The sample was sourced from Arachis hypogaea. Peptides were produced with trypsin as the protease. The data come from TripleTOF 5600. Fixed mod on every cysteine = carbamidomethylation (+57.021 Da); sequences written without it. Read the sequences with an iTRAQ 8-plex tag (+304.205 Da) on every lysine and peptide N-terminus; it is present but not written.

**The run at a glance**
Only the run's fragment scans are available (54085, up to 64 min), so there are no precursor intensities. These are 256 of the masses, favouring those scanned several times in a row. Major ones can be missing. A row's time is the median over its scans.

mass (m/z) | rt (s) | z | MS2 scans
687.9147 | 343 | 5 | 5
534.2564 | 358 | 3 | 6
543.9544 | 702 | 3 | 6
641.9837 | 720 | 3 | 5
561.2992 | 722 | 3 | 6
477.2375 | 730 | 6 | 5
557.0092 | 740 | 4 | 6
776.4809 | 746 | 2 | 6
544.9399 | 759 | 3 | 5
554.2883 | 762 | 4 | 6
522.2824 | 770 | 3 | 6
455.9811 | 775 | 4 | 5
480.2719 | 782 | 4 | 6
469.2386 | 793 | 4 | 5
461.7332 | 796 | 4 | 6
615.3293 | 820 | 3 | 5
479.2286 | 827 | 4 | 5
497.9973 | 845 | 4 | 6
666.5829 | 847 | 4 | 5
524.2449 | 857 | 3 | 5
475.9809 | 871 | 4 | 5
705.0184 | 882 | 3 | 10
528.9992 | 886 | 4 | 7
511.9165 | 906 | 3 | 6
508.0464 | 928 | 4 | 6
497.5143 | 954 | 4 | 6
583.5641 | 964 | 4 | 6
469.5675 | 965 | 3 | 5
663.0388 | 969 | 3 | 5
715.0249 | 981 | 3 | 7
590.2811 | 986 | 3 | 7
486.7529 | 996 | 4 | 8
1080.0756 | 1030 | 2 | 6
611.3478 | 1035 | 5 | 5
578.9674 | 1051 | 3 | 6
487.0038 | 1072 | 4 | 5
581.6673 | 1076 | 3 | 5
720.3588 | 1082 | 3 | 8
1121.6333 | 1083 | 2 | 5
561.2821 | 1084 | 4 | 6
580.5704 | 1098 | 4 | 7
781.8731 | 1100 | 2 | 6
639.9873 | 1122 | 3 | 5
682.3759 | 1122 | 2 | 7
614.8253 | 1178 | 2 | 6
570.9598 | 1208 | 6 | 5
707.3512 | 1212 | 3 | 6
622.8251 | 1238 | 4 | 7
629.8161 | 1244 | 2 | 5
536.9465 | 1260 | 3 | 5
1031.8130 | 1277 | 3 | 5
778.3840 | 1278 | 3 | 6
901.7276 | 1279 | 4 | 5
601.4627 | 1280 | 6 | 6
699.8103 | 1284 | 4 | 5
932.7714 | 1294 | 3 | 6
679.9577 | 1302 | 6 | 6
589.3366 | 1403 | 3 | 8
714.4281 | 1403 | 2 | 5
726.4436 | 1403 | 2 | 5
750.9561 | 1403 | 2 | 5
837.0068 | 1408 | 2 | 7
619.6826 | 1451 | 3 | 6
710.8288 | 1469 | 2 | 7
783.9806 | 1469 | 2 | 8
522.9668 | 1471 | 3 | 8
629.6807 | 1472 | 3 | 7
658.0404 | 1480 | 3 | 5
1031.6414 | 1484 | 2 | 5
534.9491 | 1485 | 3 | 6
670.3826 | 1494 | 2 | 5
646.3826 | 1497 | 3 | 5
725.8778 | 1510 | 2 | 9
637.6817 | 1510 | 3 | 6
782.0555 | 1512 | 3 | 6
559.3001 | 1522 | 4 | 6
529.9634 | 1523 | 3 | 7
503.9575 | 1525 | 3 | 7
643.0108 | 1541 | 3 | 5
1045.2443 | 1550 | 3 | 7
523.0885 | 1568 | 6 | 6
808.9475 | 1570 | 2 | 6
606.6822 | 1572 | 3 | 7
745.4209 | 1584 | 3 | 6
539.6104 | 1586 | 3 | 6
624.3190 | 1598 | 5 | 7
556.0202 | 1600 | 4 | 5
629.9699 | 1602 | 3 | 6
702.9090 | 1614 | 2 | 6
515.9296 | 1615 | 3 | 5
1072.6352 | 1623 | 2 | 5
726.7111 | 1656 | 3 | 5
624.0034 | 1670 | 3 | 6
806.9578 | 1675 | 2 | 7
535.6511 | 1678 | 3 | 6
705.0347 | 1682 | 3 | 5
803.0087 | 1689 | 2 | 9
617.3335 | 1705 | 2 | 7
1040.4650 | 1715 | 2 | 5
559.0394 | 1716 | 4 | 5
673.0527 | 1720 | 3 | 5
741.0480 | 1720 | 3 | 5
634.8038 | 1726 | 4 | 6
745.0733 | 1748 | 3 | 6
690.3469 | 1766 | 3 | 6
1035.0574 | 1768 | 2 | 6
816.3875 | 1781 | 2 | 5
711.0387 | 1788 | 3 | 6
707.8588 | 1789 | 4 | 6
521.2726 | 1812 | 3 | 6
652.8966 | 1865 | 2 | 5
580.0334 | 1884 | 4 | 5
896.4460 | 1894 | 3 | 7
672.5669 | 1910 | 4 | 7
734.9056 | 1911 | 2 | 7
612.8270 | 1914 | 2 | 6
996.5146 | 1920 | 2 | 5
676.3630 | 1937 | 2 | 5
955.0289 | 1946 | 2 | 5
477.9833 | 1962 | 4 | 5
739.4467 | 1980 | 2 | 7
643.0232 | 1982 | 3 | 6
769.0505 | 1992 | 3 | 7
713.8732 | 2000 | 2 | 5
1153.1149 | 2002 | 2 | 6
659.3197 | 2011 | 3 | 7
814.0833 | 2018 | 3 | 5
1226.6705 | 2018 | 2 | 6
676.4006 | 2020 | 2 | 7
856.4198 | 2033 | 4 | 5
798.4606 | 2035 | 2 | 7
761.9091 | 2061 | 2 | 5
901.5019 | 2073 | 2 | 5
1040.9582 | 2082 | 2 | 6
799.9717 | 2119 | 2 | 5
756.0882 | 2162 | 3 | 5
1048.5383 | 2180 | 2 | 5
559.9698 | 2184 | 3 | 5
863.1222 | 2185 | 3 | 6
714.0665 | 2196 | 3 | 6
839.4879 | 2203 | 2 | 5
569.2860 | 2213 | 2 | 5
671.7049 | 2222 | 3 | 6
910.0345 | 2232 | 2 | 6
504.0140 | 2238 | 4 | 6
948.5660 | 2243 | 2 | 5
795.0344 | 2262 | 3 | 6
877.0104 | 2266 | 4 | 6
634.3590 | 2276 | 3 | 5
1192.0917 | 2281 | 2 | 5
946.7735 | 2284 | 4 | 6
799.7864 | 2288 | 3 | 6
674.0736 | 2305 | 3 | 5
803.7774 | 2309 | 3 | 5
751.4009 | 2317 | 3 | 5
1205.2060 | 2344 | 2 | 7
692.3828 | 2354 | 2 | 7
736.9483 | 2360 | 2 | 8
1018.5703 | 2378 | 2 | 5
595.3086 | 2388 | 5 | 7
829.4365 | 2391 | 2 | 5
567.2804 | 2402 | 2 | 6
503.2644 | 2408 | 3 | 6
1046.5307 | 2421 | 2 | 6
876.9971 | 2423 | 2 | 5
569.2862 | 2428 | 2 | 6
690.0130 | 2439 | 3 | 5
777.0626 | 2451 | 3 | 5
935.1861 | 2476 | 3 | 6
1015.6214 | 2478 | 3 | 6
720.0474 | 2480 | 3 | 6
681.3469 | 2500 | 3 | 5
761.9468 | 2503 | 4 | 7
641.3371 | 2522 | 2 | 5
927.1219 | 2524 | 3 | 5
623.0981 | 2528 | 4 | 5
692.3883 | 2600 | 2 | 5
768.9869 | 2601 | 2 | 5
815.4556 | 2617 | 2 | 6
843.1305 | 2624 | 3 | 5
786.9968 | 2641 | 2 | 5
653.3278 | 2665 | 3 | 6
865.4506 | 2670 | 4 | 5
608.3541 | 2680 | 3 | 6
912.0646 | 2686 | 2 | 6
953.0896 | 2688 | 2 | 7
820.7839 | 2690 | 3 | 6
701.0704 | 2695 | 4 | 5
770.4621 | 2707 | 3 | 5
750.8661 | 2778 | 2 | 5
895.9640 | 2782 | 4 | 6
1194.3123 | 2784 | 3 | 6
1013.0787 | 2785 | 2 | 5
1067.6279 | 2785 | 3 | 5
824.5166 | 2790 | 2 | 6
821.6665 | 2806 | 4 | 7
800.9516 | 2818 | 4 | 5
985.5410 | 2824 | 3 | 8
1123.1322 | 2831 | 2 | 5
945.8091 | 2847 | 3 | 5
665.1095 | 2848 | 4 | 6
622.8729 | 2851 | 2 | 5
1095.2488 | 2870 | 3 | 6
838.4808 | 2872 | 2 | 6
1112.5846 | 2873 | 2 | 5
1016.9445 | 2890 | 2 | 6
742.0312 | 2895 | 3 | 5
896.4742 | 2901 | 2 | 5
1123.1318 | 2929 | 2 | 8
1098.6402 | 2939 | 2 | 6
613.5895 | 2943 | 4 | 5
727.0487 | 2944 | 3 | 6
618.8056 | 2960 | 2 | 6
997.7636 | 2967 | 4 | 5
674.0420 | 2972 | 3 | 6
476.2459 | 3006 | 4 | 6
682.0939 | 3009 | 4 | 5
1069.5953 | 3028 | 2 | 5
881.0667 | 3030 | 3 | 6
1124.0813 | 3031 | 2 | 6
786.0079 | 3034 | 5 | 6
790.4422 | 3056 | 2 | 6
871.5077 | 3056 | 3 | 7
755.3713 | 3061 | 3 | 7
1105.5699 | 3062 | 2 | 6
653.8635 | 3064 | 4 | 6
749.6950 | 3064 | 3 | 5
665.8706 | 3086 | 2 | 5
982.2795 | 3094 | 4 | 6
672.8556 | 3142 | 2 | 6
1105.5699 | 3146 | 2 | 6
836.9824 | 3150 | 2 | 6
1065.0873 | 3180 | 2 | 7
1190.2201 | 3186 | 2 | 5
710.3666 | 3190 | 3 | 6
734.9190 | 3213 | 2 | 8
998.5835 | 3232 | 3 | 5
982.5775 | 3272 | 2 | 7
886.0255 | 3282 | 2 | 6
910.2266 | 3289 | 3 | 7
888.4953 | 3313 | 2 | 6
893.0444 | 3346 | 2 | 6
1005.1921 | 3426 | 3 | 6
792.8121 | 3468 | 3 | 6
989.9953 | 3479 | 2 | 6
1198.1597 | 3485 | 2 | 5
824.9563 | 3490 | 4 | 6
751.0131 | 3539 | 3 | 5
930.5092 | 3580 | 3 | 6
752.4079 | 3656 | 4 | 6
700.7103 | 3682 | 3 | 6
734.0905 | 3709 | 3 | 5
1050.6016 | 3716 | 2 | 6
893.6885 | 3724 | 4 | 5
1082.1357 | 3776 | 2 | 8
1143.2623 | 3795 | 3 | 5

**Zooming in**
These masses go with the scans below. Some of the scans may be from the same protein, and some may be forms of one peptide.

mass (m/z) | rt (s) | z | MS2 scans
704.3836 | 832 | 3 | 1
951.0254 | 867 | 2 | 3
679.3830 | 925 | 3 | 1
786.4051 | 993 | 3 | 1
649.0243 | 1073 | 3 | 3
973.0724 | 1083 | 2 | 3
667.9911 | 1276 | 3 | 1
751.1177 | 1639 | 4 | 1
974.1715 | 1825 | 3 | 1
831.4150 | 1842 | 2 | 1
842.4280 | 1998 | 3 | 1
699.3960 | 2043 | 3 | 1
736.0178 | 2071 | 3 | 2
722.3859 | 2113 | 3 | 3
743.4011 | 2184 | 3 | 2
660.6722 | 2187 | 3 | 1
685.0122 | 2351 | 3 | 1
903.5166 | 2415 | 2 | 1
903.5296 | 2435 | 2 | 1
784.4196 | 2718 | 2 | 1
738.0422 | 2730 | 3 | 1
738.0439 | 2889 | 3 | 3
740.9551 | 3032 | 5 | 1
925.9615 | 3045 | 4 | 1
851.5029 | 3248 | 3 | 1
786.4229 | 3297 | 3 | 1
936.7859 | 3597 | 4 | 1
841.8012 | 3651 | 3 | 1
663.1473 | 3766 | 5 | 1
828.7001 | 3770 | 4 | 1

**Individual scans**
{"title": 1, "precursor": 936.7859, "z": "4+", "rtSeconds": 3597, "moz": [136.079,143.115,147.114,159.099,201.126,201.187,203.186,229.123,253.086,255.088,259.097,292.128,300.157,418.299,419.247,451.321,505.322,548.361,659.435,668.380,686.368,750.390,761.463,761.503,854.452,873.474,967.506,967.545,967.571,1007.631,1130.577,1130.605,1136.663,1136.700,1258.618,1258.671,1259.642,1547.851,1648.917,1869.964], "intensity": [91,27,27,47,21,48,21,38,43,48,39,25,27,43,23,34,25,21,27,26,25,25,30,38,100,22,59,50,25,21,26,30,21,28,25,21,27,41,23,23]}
Labelled peaks: 451.321 (y1); 761.503 (y4); 1007.631 (y6); 1136.663 (y7); 1648.917 (y13); 418.299 (b1); 505.322 (b2); 668.380 (b3); 854.452 (b5); 967.545 (b6); 1130.605 (b7); 1258.671 (b8); 300.157 (ADL internal)
Candidate sequences:
- ISYADLYQLAGVVAVEVTGGPTVEFVPGRK - highly likely, 90%
Source protein: L-ascorbate peroxidase (Ahy_A03g016422, A0A445A8F3)

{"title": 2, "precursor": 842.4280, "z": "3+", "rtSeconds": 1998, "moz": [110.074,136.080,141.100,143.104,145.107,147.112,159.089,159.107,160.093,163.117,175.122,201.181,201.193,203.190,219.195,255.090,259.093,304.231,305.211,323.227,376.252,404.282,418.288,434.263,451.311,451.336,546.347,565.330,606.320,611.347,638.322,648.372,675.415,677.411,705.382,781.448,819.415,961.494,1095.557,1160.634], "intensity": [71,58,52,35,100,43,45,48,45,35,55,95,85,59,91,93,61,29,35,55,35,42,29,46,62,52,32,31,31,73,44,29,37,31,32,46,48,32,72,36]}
Labelled peaks: 451.311 (y1); 611.347 (y2); 781.448 (y4); 404.282 (b1); 705.382 (b3); 819.415 (b4); 1095.557 (b6); 159.089 (W immonium); 305.211 (whole tag)
Candidate sequences:
- VWN[Deamidated]NYICEVSSSGICK - more likely than not, 80%
Source protein: Transmembrane protein (Ahy_A03g012960, A0A445DUJ3), if the peptide is right

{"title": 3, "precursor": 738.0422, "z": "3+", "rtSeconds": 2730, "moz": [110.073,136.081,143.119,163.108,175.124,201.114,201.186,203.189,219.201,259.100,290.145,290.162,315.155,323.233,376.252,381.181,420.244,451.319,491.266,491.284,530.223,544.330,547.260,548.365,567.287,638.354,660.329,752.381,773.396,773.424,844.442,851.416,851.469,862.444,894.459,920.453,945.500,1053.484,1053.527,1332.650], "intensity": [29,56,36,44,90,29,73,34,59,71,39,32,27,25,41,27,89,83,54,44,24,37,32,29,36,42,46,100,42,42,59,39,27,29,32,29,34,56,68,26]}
Labelled peaks: 175.124 (y1); 290.145 (y2); 547.260 (y4); 660.329 (y5); 773.424 (y6); 844.442 (y7); 945.500 (y8); 420.244 (b1); 491.284 (b2); 638.354 (b3); 752.381 (b4); 851.469 (b5); 1053.527 (b7); 530.223 (y4-NH3)
Candidate sequences:
- DAFNVSDLTTALIQEN[Deamidated]R - almost certain, 98%
Source protein: Nucleosome assembly protein (Ahy_A01g001634, A0A445EPA3)

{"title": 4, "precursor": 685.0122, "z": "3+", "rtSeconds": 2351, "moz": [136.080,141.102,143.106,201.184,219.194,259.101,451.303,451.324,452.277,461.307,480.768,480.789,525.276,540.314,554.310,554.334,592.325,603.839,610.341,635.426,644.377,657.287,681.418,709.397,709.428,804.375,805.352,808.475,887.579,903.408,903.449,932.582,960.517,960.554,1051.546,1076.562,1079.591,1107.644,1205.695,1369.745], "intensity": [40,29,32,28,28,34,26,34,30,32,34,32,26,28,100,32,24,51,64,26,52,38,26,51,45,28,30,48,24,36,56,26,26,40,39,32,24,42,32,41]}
Labelled peaks: 657.287 (y5); 804.375 (y6); 903.449 (y7); 452.277 (b1); 610.341 (b3); 709.428 (b4); 808.475 (b5); 1051.546 (b7); 592.325 (b3-H2O); 681.418 (a4)
Candidate sequences:
- FGTVVENVVFDEHTR - almost certain, 99%
Source protein: phosphoenolpyruvate carboxykinase (ATP) (Ahy_A08g038631, A0A445BU86)

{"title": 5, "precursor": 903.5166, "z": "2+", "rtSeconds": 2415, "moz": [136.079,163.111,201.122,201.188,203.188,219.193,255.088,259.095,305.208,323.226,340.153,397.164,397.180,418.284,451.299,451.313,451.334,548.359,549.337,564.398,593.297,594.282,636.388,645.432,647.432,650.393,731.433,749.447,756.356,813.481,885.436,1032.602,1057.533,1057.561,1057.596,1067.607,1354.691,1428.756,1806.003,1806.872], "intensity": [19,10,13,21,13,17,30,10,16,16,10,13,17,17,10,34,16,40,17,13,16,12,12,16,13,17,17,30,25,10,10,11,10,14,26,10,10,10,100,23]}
Labelled peaks: 451.313 (y1); 813.481 (y4); 1057.596 (y6); 549.337 (b2); 650.393 (b3); 749.447 (b4); 731.433 (b4-H2O)
Candidate sequences:
- IMTVPFFTNK - almost certain, 98%
Source protein: Trans-cinnamate 4-monooxygenase (Ahy_B01g051596, A0A445AMC5)

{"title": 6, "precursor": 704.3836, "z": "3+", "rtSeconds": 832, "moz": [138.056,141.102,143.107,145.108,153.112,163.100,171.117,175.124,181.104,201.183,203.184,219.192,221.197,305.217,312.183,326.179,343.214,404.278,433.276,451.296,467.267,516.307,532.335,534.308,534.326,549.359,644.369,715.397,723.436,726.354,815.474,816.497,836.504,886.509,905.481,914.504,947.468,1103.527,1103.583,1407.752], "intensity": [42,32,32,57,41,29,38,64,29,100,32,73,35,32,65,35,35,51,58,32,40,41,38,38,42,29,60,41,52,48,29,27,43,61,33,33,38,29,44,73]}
Labelled peaks: 343.214 (y3); 644.369 (y6); 715.397 (y7); 433.276 (b1); 534.326 (b2); 326.179 (y3-NH3); 516.307 (b2-H2O); 305.217 (whole tag)
Candidate sequences:
- QTPLAAPTNPTASTIPAR - highly likely, 90%
Source protein: TOM1-like protein (Ahy_A07g033859, A0A445CAC1)

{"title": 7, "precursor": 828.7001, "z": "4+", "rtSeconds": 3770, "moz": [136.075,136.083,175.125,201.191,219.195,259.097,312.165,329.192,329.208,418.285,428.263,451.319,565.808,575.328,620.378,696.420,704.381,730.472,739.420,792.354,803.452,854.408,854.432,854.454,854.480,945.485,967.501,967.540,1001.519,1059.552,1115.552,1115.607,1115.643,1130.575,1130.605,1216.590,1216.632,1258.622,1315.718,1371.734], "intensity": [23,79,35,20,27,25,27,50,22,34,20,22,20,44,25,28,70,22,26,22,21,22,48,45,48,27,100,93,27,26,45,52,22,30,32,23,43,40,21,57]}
Against scan 1, this peptide measures about 432.34 Da lighter. Shared peaks include that scan's b5, b6 and b7.
Labelled peaks: 329.192 (y3); 428.263 (y4); 575.328 (y5); 704.381 (y6); 803.452 (y7); 1216.632 (y12); 1315.718 (y13); 739.420 (b4); 854.454 (b5); 967.540 (b6); 1130.605 (b7); 1371.734 (b9); 312.165 (y3-NH3); 136.075 (Y immonium)
Candidate sequences:
- ISYADLYQLAGVVAVEVTGGPTVEFVPGR - highly likely, 90%
Source protein: L-ascorbate peroxidase (Ahy_A03g016422, A0A445A8F3)

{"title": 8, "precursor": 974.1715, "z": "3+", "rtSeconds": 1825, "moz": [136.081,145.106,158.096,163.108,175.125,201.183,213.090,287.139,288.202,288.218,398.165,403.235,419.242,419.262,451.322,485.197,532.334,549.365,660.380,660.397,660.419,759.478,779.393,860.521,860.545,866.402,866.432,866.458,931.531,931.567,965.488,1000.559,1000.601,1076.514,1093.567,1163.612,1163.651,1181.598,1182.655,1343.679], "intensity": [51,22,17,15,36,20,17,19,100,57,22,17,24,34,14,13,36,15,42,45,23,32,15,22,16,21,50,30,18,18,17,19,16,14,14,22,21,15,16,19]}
Labelled peaks: no ion series assigned
Candidate sequences: no peptide assigned

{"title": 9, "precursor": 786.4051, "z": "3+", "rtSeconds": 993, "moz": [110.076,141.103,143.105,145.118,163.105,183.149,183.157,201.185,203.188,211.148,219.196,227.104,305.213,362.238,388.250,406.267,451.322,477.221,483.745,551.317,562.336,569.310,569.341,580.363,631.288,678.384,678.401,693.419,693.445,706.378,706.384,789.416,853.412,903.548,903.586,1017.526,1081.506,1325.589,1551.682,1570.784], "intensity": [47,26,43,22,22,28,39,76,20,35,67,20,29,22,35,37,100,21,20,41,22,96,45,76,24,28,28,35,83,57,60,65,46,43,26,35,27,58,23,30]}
Labelled peaks: 451.322 (y1); 580.363 (y2); 693.445 (y3); 903.586 (y5); 406.267 (b1); 706.384 (b3); 853.412 (b4); 483.745 (b5²⁺); 1325.589 (b8); 1551.682 (b10); 551.317 (b2-H2O); 789.416 (b4-CH4SO); 1017.526 (b6-CH4SO); 678.384 (a3); 305.213 (whole tag)
Candidate sequences:
- TYHM[Oxidation]IDEDEPILEK - highly likely, 95%
Source protein: Nucleosome assembly protein (Ahy_A01g001634, A0A445EPA3)

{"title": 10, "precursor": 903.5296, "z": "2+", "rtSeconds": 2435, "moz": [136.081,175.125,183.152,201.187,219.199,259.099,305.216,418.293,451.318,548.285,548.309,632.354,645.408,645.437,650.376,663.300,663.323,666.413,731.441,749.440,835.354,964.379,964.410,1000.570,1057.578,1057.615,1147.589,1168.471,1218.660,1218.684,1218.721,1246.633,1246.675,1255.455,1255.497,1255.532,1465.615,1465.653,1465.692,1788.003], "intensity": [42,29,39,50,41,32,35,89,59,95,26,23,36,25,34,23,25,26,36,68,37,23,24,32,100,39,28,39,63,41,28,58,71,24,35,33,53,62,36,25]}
The same precursor as scan 5 and at about the same time. Shared peaks include scan 5's b4, y1 and y6.
Labelled peaks: 451.318 (y1); 666.413 (y3); 1057.615 (y6); 418.293 (b1); 650.376 (b3); 749.440 (b4); 731.441 (b4-H2O)
Candidate sequences:
- IMTVPFFTNK - almost certain, 99%
Source protein: Trans-cinnamate 4-monooxygenase (Ahy_B01g051596, A0A445AMC5)

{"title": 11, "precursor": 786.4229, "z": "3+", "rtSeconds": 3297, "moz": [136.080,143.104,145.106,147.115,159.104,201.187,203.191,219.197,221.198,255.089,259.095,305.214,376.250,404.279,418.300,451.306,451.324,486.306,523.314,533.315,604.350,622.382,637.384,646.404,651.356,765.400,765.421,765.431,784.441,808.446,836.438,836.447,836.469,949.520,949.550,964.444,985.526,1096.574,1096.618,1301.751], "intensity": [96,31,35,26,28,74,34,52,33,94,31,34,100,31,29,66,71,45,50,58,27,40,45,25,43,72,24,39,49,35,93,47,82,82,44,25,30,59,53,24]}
Labelled peaks: 451.324 (y1); 637.384 (y3); 784.441 (y4); 985.526 (y6); 376.250 (b1); 523.314 (b2); 765.421 (b4); 836.447 (b5); 949.550 (b6); 1096.618 (b7); 305.214 (whole tag)
Candidate sequences:
- AFQNAIFYLNSFADK - almost certain, 99%
Source protein: Pectate lyase superfamily protein domain-containing protein (Ahy_B06g080799, A0A444YJ72)

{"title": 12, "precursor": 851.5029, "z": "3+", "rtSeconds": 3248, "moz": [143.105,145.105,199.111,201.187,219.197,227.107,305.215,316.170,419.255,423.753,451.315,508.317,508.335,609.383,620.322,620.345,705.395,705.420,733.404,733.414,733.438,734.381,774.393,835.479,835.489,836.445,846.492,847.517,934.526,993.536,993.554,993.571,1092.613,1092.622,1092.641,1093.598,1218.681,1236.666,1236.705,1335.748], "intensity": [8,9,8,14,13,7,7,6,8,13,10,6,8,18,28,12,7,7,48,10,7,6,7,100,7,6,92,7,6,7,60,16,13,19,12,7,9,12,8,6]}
Labelled peaks: 451.315 (y1); 508.335 (y2); 609.383 (y3); 835.479 (y5); 620.322 (b3); 733.414 (b4); 846.492 (b5); 993.571 (b6); 1092.641 (b7); 1236.705 (b9); 1335.748 (b10); 1218.681 (b9-H2O); 705.420 (a4)
Candidate sequences:
- SNNLLFVSGVLGLVPETGK - almost certain, 99%
Source protein: Perchloric acid soluble translation inhibitor protein (Ahy_A07g031297, B4UWE2)

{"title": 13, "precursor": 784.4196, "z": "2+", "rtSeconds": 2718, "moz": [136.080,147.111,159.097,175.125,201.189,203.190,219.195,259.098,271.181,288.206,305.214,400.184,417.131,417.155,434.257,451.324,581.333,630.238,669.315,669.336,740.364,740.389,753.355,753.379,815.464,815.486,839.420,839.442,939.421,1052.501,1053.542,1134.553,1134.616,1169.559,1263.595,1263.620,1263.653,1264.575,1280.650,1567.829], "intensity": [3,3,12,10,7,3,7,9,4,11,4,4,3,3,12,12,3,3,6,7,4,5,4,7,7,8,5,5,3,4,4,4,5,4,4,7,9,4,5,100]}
Labelled peaks: 288.206 (y2); 815.486 (y6); 1134.616 (y9); 434.257 (b1); 581.333 (b2); 753.379 (b4); 1280.650 (b8); 271.181 (y2-NH3); 305.214 (whole tag)
Candidate sequences:
- EFGDWLVEIR - highly likely, 90%
Source protein: Exocyst complex component (Ahy_B06g080558, A0A444YID2)

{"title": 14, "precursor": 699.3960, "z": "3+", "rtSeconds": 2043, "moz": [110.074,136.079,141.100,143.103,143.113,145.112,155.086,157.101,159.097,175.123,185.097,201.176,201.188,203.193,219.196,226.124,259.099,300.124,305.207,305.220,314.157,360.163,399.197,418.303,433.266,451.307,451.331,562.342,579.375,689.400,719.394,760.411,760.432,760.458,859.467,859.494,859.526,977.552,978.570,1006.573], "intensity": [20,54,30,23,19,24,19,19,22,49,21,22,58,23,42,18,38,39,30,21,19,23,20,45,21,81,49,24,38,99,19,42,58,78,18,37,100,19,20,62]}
Labelled peaks: 579.375 (y2); 977.552 (y6); 418.303 (b1); 689.400 (b4); 760.458 (b5); 859.526 (b6); 1006.573 (b7); 562.342 (y2-NH3)
Candidate sequences:
- IGVDAVFLPSDVQK - almost certain, 99%
Source protein: Transmembrane protein (Ahy_A03g012960, A0A445DUJ3)

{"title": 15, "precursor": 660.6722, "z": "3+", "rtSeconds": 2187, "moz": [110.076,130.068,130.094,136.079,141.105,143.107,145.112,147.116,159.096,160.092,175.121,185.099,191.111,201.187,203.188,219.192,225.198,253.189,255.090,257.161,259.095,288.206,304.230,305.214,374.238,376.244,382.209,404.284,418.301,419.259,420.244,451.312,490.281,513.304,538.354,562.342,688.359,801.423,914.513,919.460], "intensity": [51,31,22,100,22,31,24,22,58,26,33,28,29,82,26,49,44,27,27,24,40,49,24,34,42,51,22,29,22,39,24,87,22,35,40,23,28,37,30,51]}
Labelled peaks: 175.121 (y1); 288.206 (y2); 688.359 (y6); 914.513 (y8); 376.244 (b1); 513.304 (b2); 257.161 (b2²⁺); 919.460 (b5); 136.079 (Y immonium); 305.214 (whole tag)
Candidate sequences:
- AHYQDFILAVDDLR - almost certain, 99%
Source protein: Exocyst complex component (Ahy_B06g080558, A0A444YID2)

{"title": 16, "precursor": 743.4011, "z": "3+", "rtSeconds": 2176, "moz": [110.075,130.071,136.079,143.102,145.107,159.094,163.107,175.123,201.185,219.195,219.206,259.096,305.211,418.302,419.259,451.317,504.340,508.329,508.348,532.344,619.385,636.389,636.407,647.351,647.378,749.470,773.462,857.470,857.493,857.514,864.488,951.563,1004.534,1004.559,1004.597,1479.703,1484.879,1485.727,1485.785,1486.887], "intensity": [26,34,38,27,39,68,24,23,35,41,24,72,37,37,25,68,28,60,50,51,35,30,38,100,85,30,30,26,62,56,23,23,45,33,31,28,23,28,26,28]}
Labelled peaks: 451.317 (y1); 508.348 (y2); 636.389 (y3); 749.470 (y4); 419.259 (b1); 532.344 (b2); 647.378 (b3); 857.493 (b5); 1004.559 (b6); 504.340 (a2); 159.094 (W immonium); 305.211 (whole tag)
Candidate sequences:
- NIDPIFWSSDIQGK - almost certain, 99%
Source protein: Heat shock 70 kDa protein (Ahy_A01g004742, A0A445EWY8)

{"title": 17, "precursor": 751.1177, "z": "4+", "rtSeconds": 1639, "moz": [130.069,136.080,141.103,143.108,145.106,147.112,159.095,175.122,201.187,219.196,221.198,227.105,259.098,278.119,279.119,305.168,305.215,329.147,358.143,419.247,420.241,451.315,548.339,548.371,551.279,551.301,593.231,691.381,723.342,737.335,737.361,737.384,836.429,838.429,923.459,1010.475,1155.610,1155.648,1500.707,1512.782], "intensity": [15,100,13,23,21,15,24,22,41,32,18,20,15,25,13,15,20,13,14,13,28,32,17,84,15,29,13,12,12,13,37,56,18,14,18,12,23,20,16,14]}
Labelled peaks: 175.122 (y1); 551.301 (y4); 737.384 (y5); 836.429 (y6); 923.459 (y7); 420.241 (b1); 723.342 (b4); 1155.648 (b5); 691.381 (b7²⁺); 1512.782 (b8); 838.429 (b9²⁺); 358.143 (PEM internal); 305.215 (whole tag)
Candidate sequences:
- DSSEKPEMYSGATSSVWTQFR - almost certain, 99%
Source protein: Uncharacterized protein (Ahy_A08g037814, A0A445BS08)

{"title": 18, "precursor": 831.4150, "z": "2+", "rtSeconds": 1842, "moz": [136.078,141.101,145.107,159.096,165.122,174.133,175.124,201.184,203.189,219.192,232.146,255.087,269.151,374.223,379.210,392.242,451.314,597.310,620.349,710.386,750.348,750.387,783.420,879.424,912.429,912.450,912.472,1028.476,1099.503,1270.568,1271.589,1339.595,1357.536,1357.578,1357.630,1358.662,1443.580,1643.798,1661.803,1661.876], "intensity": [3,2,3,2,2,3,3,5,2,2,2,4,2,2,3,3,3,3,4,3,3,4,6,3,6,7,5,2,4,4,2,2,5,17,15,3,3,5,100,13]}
Labelled peaks: 379.210 (y3); 620.349 (y6); 783.420 (y7); 912.450 (y8); 1270.568 (y11); 392.242 (b1); 750.387 (b4); 879.424 (b5); 1099.503 (b7); 136.078 (Y immonium)
Candidate sequences:
- SGWDEYGIAFGR - highly likely, 90%
Source protein: Pectate lyase superfamily protein domain-containing protein (Ahy_B06g080799, A0A444YJ72)

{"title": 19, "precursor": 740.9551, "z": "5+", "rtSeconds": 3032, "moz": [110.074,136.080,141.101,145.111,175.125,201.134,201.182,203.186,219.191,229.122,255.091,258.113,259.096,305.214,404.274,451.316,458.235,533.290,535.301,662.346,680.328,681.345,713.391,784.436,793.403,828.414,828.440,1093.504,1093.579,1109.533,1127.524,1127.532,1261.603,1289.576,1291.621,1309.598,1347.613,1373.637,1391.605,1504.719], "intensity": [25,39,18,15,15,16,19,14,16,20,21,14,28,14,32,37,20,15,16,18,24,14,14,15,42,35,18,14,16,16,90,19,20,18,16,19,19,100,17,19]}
Labelled peaks: 680.328 (y5); 793.403 (y6); 1309.598 (y10); 713.391 (b3); 828.414 (b4); 458.235 (b5²⁺); 1127.532 (b7); 1504.719 (b10); 1093.504 (b26³⁺); 1109.533 (b7-H2O); 1373.637 (b9-H2O)
Candidate sequences:
- RHDDSPDYTIFVGDLAADVTDYHLQETFR - highly likely, 90%
Source protein: RRM domain-containing protein (Ahy_A01g000809, A0A445ELG4)

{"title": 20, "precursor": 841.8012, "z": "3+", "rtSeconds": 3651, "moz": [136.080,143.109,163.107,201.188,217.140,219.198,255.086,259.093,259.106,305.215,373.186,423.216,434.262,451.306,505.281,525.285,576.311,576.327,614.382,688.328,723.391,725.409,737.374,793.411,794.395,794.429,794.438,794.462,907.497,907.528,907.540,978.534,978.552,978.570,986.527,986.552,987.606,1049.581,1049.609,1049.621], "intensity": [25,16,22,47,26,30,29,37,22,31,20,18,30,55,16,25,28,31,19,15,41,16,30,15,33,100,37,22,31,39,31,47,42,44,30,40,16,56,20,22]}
Labelled peaks: 614.382 (y2); 986.552 (y5); 434.262 (b1); 576.327 (b3); 723.391 (b4); 794.438 (b5); 907.528 (b6); 978.552 (b7); 1049.581 (b8); 725.409 (y3-NH3); 373.186 (PFQ internal)
Candidate sequences:
- EAAFALAALMEIPFQYK via the M+2 peak - almost certain, 99%
Source protein: RING-type domain-containing protein (Ahy_A01g004784, A0A445EX43)

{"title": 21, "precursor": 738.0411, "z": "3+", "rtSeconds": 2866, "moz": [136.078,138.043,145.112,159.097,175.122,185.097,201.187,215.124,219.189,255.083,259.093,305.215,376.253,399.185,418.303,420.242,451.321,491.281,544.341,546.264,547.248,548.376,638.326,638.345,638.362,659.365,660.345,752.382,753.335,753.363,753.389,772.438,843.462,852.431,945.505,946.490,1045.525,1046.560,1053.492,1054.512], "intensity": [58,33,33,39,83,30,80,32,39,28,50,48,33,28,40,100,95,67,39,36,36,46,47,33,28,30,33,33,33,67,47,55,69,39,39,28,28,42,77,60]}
The same precursor as scan 3, but 2 min later. A modification may sit on another residue here, which would move the fragments between the two sites. Shared peaks include that scan's b1, b2, b3 and y1.
Labelled peaks: 175.122 (y1); 546.264 (y4); 772.438 (y6); 843.462 (y7); 420.242 (b1); 491.281 (b2); 638.345 (b3); 753.363 (b4); 852.431 (b5); 1054.512 (b7); 305.215 (whole tag)
Candidate sequences:
- DAFN[Deamidated]VSDLTTALIQENR - more likely than not, 80%
- DAFNVSDLTTALIQEN[Deamidated]R - less likely, 15%
Source protein: Nucleosome assembly protein (Ahy_A01g001634, A0A445EPA3)

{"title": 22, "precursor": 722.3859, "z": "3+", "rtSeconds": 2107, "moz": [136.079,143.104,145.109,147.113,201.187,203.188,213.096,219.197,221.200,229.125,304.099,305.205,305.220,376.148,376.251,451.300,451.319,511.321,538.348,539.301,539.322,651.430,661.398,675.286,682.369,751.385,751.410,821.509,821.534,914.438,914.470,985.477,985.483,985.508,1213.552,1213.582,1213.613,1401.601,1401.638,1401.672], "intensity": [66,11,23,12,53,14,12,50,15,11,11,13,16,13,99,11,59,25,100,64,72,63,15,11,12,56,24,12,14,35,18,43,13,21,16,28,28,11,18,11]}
Labelled peaks: 451.319 (y1); 538.348 (y2); 651.430 (y3); 821.534 (y5); 376.251 (b1); 539.322 (b2); 751.385 (b4); 914.470 (b5); 985.483 (b6); 1213.613 (b8); 1401.672 (b10); 511.321 (a2); 304.099 (DMG internal); 376.148 (YPD internal)
Candidate sequences:
- AYPDYALDMGIISK - almost certain, 99%
Source protein: Carboxypeptidase (Ahy_A02g007846, A0A445EDI6)

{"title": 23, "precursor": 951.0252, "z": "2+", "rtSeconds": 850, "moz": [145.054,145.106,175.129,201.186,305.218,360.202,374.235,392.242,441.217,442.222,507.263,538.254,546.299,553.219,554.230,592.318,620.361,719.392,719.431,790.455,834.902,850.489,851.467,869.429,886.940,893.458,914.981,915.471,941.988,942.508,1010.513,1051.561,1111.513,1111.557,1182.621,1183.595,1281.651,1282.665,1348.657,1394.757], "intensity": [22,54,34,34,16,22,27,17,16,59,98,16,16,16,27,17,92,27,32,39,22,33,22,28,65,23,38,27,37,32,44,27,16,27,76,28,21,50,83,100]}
Labelled peaks: 850.489 (y7); 1010.513 (y8); 1111.557 (y9); 1182.621 (y10); 1281.651 (y11); 1394.757 (y12); 392.242 (b1); 507.263 (b2); 620.361 (b3); 719.431 (b4); 790.455 (b5); 1051.561 (b7); 942.508 (p-NH3²⁺)
Candidate sequences:
- SDLVATCPVTLQHR - almost certain, 99%
Source protein: Osmotin-like protein (Ahy_A03g016759, A0A445E480)

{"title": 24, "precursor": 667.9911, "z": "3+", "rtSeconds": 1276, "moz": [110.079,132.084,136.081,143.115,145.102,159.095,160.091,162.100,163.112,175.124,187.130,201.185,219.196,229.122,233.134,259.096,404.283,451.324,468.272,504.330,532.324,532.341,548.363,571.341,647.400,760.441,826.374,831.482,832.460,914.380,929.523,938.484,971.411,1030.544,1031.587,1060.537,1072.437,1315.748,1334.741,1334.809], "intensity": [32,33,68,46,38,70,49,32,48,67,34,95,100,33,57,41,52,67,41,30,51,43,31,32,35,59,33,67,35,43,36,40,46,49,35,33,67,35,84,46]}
Labelled peaks: 914.380 (y8); 971.411 (y9); 1072.437 (y10); 532.341 (b2); 760.441 (b4); 831.482 (b5); 1031.587 (b7); 504.330 (a2)
Candidate sequences:
- NIIDAVTGGGDMQNHR - highly likely, 90%
Source protein: Lipoxygenase (LOX7_G2, A0A0D4CI32)

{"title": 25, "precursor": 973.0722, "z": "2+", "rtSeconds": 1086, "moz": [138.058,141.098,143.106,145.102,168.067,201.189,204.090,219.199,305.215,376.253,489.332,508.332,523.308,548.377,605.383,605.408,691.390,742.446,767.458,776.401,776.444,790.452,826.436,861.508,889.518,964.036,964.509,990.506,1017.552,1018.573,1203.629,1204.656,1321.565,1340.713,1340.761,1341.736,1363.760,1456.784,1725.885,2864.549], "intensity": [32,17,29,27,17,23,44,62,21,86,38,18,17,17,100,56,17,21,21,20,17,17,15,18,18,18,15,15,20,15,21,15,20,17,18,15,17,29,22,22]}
Labelled peaks: 508.332 (y2); 605.383 (y3); 742.446 (y4); 1456.784 (y10); 376.253 (b1); 489.332 (b2); 776.444 (b5); 889.518 (b6); 1340.713 (b9); 691.390 (y9-H2O²⁺); 964.036 (p-H2O²⁺)
Candidate sequences:
- AIGTEIQWHPGK - almost certain, 99%
Source protein: Nucleosome assembly protein (Ahy_A01g001634, A0A445EPA3)

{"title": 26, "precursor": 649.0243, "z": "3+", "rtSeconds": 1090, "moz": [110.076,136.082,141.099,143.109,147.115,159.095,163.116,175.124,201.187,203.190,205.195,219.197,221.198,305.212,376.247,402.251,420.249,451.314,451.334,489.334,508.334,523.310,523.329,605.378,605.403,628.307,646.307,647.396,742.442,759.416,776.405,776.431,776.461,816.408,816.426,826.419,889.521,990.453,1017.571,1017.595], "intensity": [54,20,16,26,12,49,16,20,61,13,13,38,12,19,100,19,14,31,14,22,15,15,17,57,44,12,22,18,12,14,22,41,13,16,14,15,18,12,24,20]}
The same neutral mass as scan 25, in a different charge state and at about the same time. The peaks in common include scan 25's b1, b2, b5, b6, y2, y3 and y4.
Labelled peaks: 451.314 (y1); 508.334 (y2); 605.378 (y3); 742.442 (y4); 376.247 (b1); 489.334 (b2); 647.396 (b4); 776.431 (b5); 889.521 (b6); 1017.595 (b7); 159.095 (W immonium); 305.212 (whole tag)
Candidate sequences:
- AIGTEIQWHPGK - almost certain, 99%
Source protein: Nucleosome assembly protein (Ahy_A01g001634, A0A445EPA3)

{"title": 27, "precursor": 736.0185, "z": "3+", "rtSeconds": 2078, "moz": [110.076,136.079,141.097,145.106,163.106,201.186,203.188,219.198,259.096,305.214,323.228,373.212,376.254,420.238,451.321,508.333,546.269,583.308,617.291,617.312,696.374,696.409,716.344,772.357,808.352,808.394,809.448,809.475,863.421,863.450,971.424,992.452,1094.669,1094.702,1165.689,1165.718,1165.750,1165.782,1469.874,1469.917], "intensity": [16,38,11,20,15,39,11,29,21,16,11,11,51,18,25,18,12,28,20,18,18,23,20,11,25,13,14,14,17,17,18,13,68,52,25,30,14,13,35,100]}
Labelled peaks: 546.269 (y4); 617.291 (y5); 863.450 (y7); 420.238 (b1); 583.308 (b2); 696.374 (b3); 809.475 (b4); 305.214 (whole tag)
Candidate sequences:
- DYLLM[Oxidation]EEEFVANQER - highly likely, 90%
Source protein: AAA+ ATPase domain-containing protein (Ahy_A06g027839, A0A445CPZ1)

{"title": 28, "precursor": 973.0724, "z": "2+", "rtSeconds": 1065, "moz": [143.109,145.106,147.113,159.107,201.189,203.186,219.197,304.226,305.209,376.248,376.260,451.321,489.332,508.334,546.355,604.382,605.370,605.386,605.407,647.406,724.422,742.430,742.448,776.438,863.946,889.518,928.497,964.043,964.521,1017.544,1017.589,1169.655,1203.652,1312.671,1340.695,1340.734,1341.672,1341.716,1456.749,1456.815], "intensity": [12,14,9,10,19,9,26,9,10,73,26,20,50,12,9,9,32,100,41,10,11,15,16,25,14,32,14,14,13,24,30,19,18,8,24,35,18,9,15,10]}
The same precursor as scan 25 and at about the same time. Shared peaks include scan 25's b1, b2, b5, b6, b9, y2, y3 and y4.
Labelled peaks: 451.321 (y1); 508.334 (y2); 605.386 (y3); 742.448 (y4); 1169.655 (y7); 376.248 (b1); 489.332 (b2); 546.355 (b3); 647.406 (b4); 776.438 (b5); 889.518 (b6); 1017.589 (b7); 1203.652 (b8); 1340.734 (b9); 964.043 (p-H2O²⁺); 305.209 (whole tag)
Candidate sequences:
- AIGTEIQWHPGK - almost certain, 99%
Source protein: Nucleosome assembly protein (Ahy_A01g001634, A0A445EPA3)

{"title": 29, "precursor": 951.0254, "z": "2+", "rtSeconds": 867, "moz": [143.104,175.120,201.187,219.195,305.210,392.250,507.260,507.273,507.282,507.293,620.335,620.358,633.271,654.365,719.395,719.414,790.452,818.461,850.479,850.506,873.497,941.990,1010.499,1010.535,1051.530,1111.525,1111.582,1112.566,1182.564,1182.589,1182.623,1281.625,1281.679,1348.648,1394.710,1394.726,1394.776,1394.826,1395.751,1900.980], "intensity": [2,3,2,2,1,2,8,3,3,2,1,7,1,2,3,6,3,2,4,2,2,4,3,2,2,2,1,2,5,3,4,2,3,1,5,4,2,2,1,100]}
The same precursor as scan 23 and at about the same time. The peaks in common include scan 23's b3, b4, b5, y7, y8, y9, y11 and y12.
Labelled peaks: 175.120 (y1); 654.365 (y5); 850.479 (y7); 1010.535 (y8); 1111.582 (y9); 1182.589 (y10); 1281.679 (y11); 1394.776 (y12); 392.250 (b1); 507.273 (b2); 620.358 (b3); 719.414 (b4); 790.452 (b5); 1051.530 (b7); 873.497 (b6-H2O)
Candidate sequences:
- SDLVATCPVTLQHR - almost certain, 99%
Source protein: Osmotin-like protein (Ahy_A03g016759, A0A445E480)

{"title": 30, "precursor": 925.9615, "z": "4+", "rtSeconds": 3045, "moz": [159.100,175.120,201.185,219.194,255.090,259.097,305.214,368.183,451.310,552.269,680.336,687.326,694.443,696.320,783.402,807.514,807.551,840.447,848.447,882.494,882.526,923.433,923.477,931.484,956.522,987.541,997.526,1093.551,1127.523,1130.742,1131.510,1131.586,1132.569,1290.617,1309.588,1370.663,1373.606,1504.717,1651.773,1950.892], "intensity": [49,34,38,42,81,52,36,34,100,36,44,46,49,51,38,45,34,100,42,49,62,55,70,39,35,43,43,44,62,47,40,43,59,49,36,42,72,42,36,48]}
The same neutral mass as scan 19, at another charge and at about the same time. Recurring here: scan 19's b7, b10, y5 and y10.
Labelled peaks: 175.120 (y1); 552.269 (y4); 680.336 (y5); 1093.551 (y8); 1309.588 (y10); 1950.892 (y17); 1127.523 (b7); 1290.617 (b8); 696.320 (b9²⁺); 1504.717 (b10); 1651.773 (b11); 1373.606 (b9-H2O); 687.326 (b9-H2O²⁺)
Candidate sequences:
- RHDDSPDYTIFVGDLAADVTDYHLQETFR - highly likely, 90%
Source protein: RRM domain-containing protein (Ahy_A01g000809, A0A445ELG4)

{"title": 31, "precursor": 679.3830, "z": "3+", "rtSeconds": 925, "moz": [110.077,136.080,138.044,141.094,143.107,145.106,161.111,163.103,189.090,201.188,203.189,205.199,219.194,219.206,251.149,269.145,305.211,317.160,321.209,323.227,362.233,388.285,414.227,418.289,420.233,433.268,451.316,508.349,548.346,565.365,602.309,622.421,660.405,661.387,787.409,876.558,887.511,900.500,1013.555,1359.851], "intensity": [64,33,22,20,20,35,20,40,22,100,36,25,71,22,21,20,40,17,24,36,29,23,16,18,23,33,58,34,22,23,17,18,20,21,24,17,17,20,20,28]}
Labelled peaks: 451.316 (y1); 565.365 (y2); 362.233 (b1); 433.268 (b2); 900.500 (b6); 305.211 (whole tag)
Candidate sequences:
- GAPEQILHLAHNK - highly likely, 90%
Source protein: Plasma membrane ATPase (Ahy_B01g057026, A0A445B027)

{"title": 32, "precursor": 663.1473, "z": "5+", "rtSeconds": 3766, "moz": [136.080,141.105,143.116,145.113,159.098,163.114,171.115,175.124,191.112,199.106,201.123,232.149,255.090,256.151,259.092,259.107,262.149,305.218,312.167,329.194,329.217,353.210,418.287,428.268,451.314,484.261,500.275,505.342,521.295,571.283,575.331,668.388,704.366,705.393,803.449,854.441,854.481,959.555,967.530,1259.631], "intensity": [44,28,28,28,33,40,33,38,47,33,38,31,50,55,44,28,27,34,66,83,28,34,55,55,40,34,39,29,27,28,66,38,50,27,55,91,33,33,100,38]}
The same neutral mass as scan 7, in a different charge state and at about the same time. The peaks in common include scan 7's b5, b6, y3, y4, y5, y6 and y7.
Labelled peaks: 329.194 (y3); 428.268 (y4); 575.331 (y5); 704.366 (y6); 803.449 (y7); 668.388 (b3); 854.441 (b5); 967.530 (b6); 312.167 (y3-NH3)
Candidate sequences:
- ISYADLYQLAGVVAVEVTGGPTVEFVPGR - highly likely, 90%
Source protein: L-ascorbate peroxidase (Ahy_A03g016422, A0A445A8F3)

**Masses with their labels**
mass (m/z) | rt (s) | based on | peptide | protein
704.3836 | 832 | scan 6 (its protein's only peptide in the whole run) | QTPLAAPTNPTASTIPAR | TOM1-like protein (A0A445CAC1) (rests on one peptide)
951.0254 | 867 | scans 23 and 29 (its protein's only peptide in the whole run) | SDLVATCPVTLQHR | Osmotin-like protein (A0A445E480) (rests on one peptide)
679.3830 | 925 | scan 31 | GAPEQILHLAHNK | Plasma membrane ATPase (A0A445B027)
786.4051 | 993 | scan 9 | TYHM[Oxidation]IDEDEPILEK | Nucleosome assembly protein (A0A445EPA3)
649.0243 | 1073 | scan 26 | AIGTEIQWHPGK | Nucleosome assembly protein (A0A445EPA3)
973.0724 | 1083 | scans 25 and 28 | AIGTEIQWHPGK | Nucleosome assembly protein (A0A445EPA3)
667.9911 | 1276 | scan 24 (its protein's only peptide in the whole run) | NIIDAVTGGGDMQNHR | Lipoxygenase (A0A0D4CI32) (rests on one peptide)
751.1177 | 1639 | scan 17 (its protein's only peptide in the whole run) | DSSEKPEMYSGATSSVWTQFR | Uncharacterized protein (A0A445BS08) (rests on one peptide)
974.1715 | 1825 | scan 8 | unlabelled | -
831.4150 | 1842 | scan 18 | SGWDEYGIAFGR | Pectate lyase superfamily protein domain-containing protein (A0A444YJ72)
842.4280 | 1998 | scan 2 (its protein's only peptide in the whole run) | VWN[Deamidated]NYICEVSSSGICK (uncertain) | Transmembrane protein (A0A445DUJ3), if the peptide is right (rests on one peptide)
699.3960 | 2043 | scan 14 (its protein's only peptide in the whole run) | IGVDAVFLPSDVQK | Transmembrane protein (A0A445DUJ3) (rests on one peptide)
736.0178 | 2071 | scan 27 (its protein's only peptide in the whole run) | DYLLM[Oxidation]EEEFVANQER | AAA+ ATPase domain-containing protein (A0A445CPZ1) (rests on one peptide)
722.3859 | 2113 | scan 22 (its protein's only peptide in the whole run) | AYPDYALDMGIISK | Carboxypeptidase (A0A445EDI6) (rests on one peptide)
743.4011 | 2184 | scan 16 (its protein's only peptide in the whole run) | NIDPIFWSSDIQGK | Heat shock 70 kDa protein (A0A445EWY8) (rests on one peptide)
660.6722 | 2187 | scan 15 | AHYQDFILAVDDLR | Exocyst complex component (A0A444YID2)
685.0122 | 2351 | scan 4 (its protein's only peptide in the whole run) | FGTVVENVVFDEHTR | phosphoenolpyruvate carboxykinase (ATP) (A0A445BU86) (rests on one peptide)
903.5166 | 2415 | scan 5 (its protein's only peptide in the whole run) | IMTVPFFTNK | Trans-cinnamate 4-monooxygenase (A0A445AMC5) (rests on one peptide)
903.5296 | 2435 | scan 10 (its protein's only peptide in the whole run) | IMTVPFFTNK | Trans-cinnamate 4-monooxygenase (A0A445AMC5) (rests on one peptide)
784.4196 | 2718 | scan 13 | EFGDWLVEIR | Exocyst complex component (A0A444YID2)
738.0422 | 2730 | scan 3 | DAFNVSDLTTALIQEN[Deamidated]R | Nucleosome assembly protein (A0A445EPA3)
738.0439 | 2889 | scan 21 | DAFN[Deamidated]VSDLTTALIQENR (site uncertain) | Nucleosome assembly protein (A0A445EPA3)
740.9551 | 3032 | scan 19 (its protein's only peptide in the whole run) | RHDDSPDYTIFVGDLAADVTDYHLQETFR | RRM domain-containing protein (A0A445ELG4) (rests on one peptide)
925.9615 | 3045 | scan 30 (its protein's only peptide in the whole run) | RHDDSPDYTIFVGDLAADVTDYHLQETFR | RRM domain-containing protein (A0A445ELG4) (rests on one peptide)
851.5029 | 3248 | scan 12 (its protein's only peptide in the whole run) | SNNLLFVSGVLGLVPETGK | Perchloric acid soluble translation inhibitor protein (B4UWE2) (rests on one peptide)
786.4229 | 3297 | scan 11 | AFQNAIFYLNSFADK | Pectate lyase superfamily protein domain-containing protein (A0A444YJ72)
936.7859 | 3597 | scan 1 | ISYADLYQLAGVVAVEVTGGPTVEFVPGRK | L-ascorbate peroxidase (A0A445A8F3)
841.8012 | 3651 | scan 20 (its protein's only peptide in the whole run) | EAAFALAALMEIPFQYK via the M+2 peak | RING-type domain-containing protein (A0A445EX43) (rests on one peptide)
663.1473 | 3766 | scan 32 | ISYADLYQLAGVVAVEVTGGPTVEFVPGR | L-ascorbate peroxidase (A0A445A8F3)
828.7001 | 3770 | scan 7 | ISYADLYQLAGVVAVEVTGGPTVEFVPGR | L-ascorbate peroxidase (A0A445A8F3)

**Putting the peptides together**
- Scans 1, 7 and 32: 2 peptides of L-ascorbate peroxidase (Ahy_A03g016422, A0A445A8F3). These scans cover residues 90-119 of its 287 residues.
- Scans 3, 9, 21, 25, 26 and 28: 3 peptides of Nucleosome assembly protein (Ahy_A01g001634, A0A445EPA3). These scans cover residues 6-22 and 186-211 of its 357 residues.
- Scans 11 and 18: 2 peptides of Pectate lyase superfamily protein domain-containing protein (Ahy_B06g080799, A0A444YJ72). These scans cover residues 152-166 and 349-360 of its 560 residues.
- Scans 13 and 15: 2 peptides of Exocyst complex component (Ahy_B06g080558, A0A444YID2). These scans cover residues 75-88 and 206-215 of its 803 residues.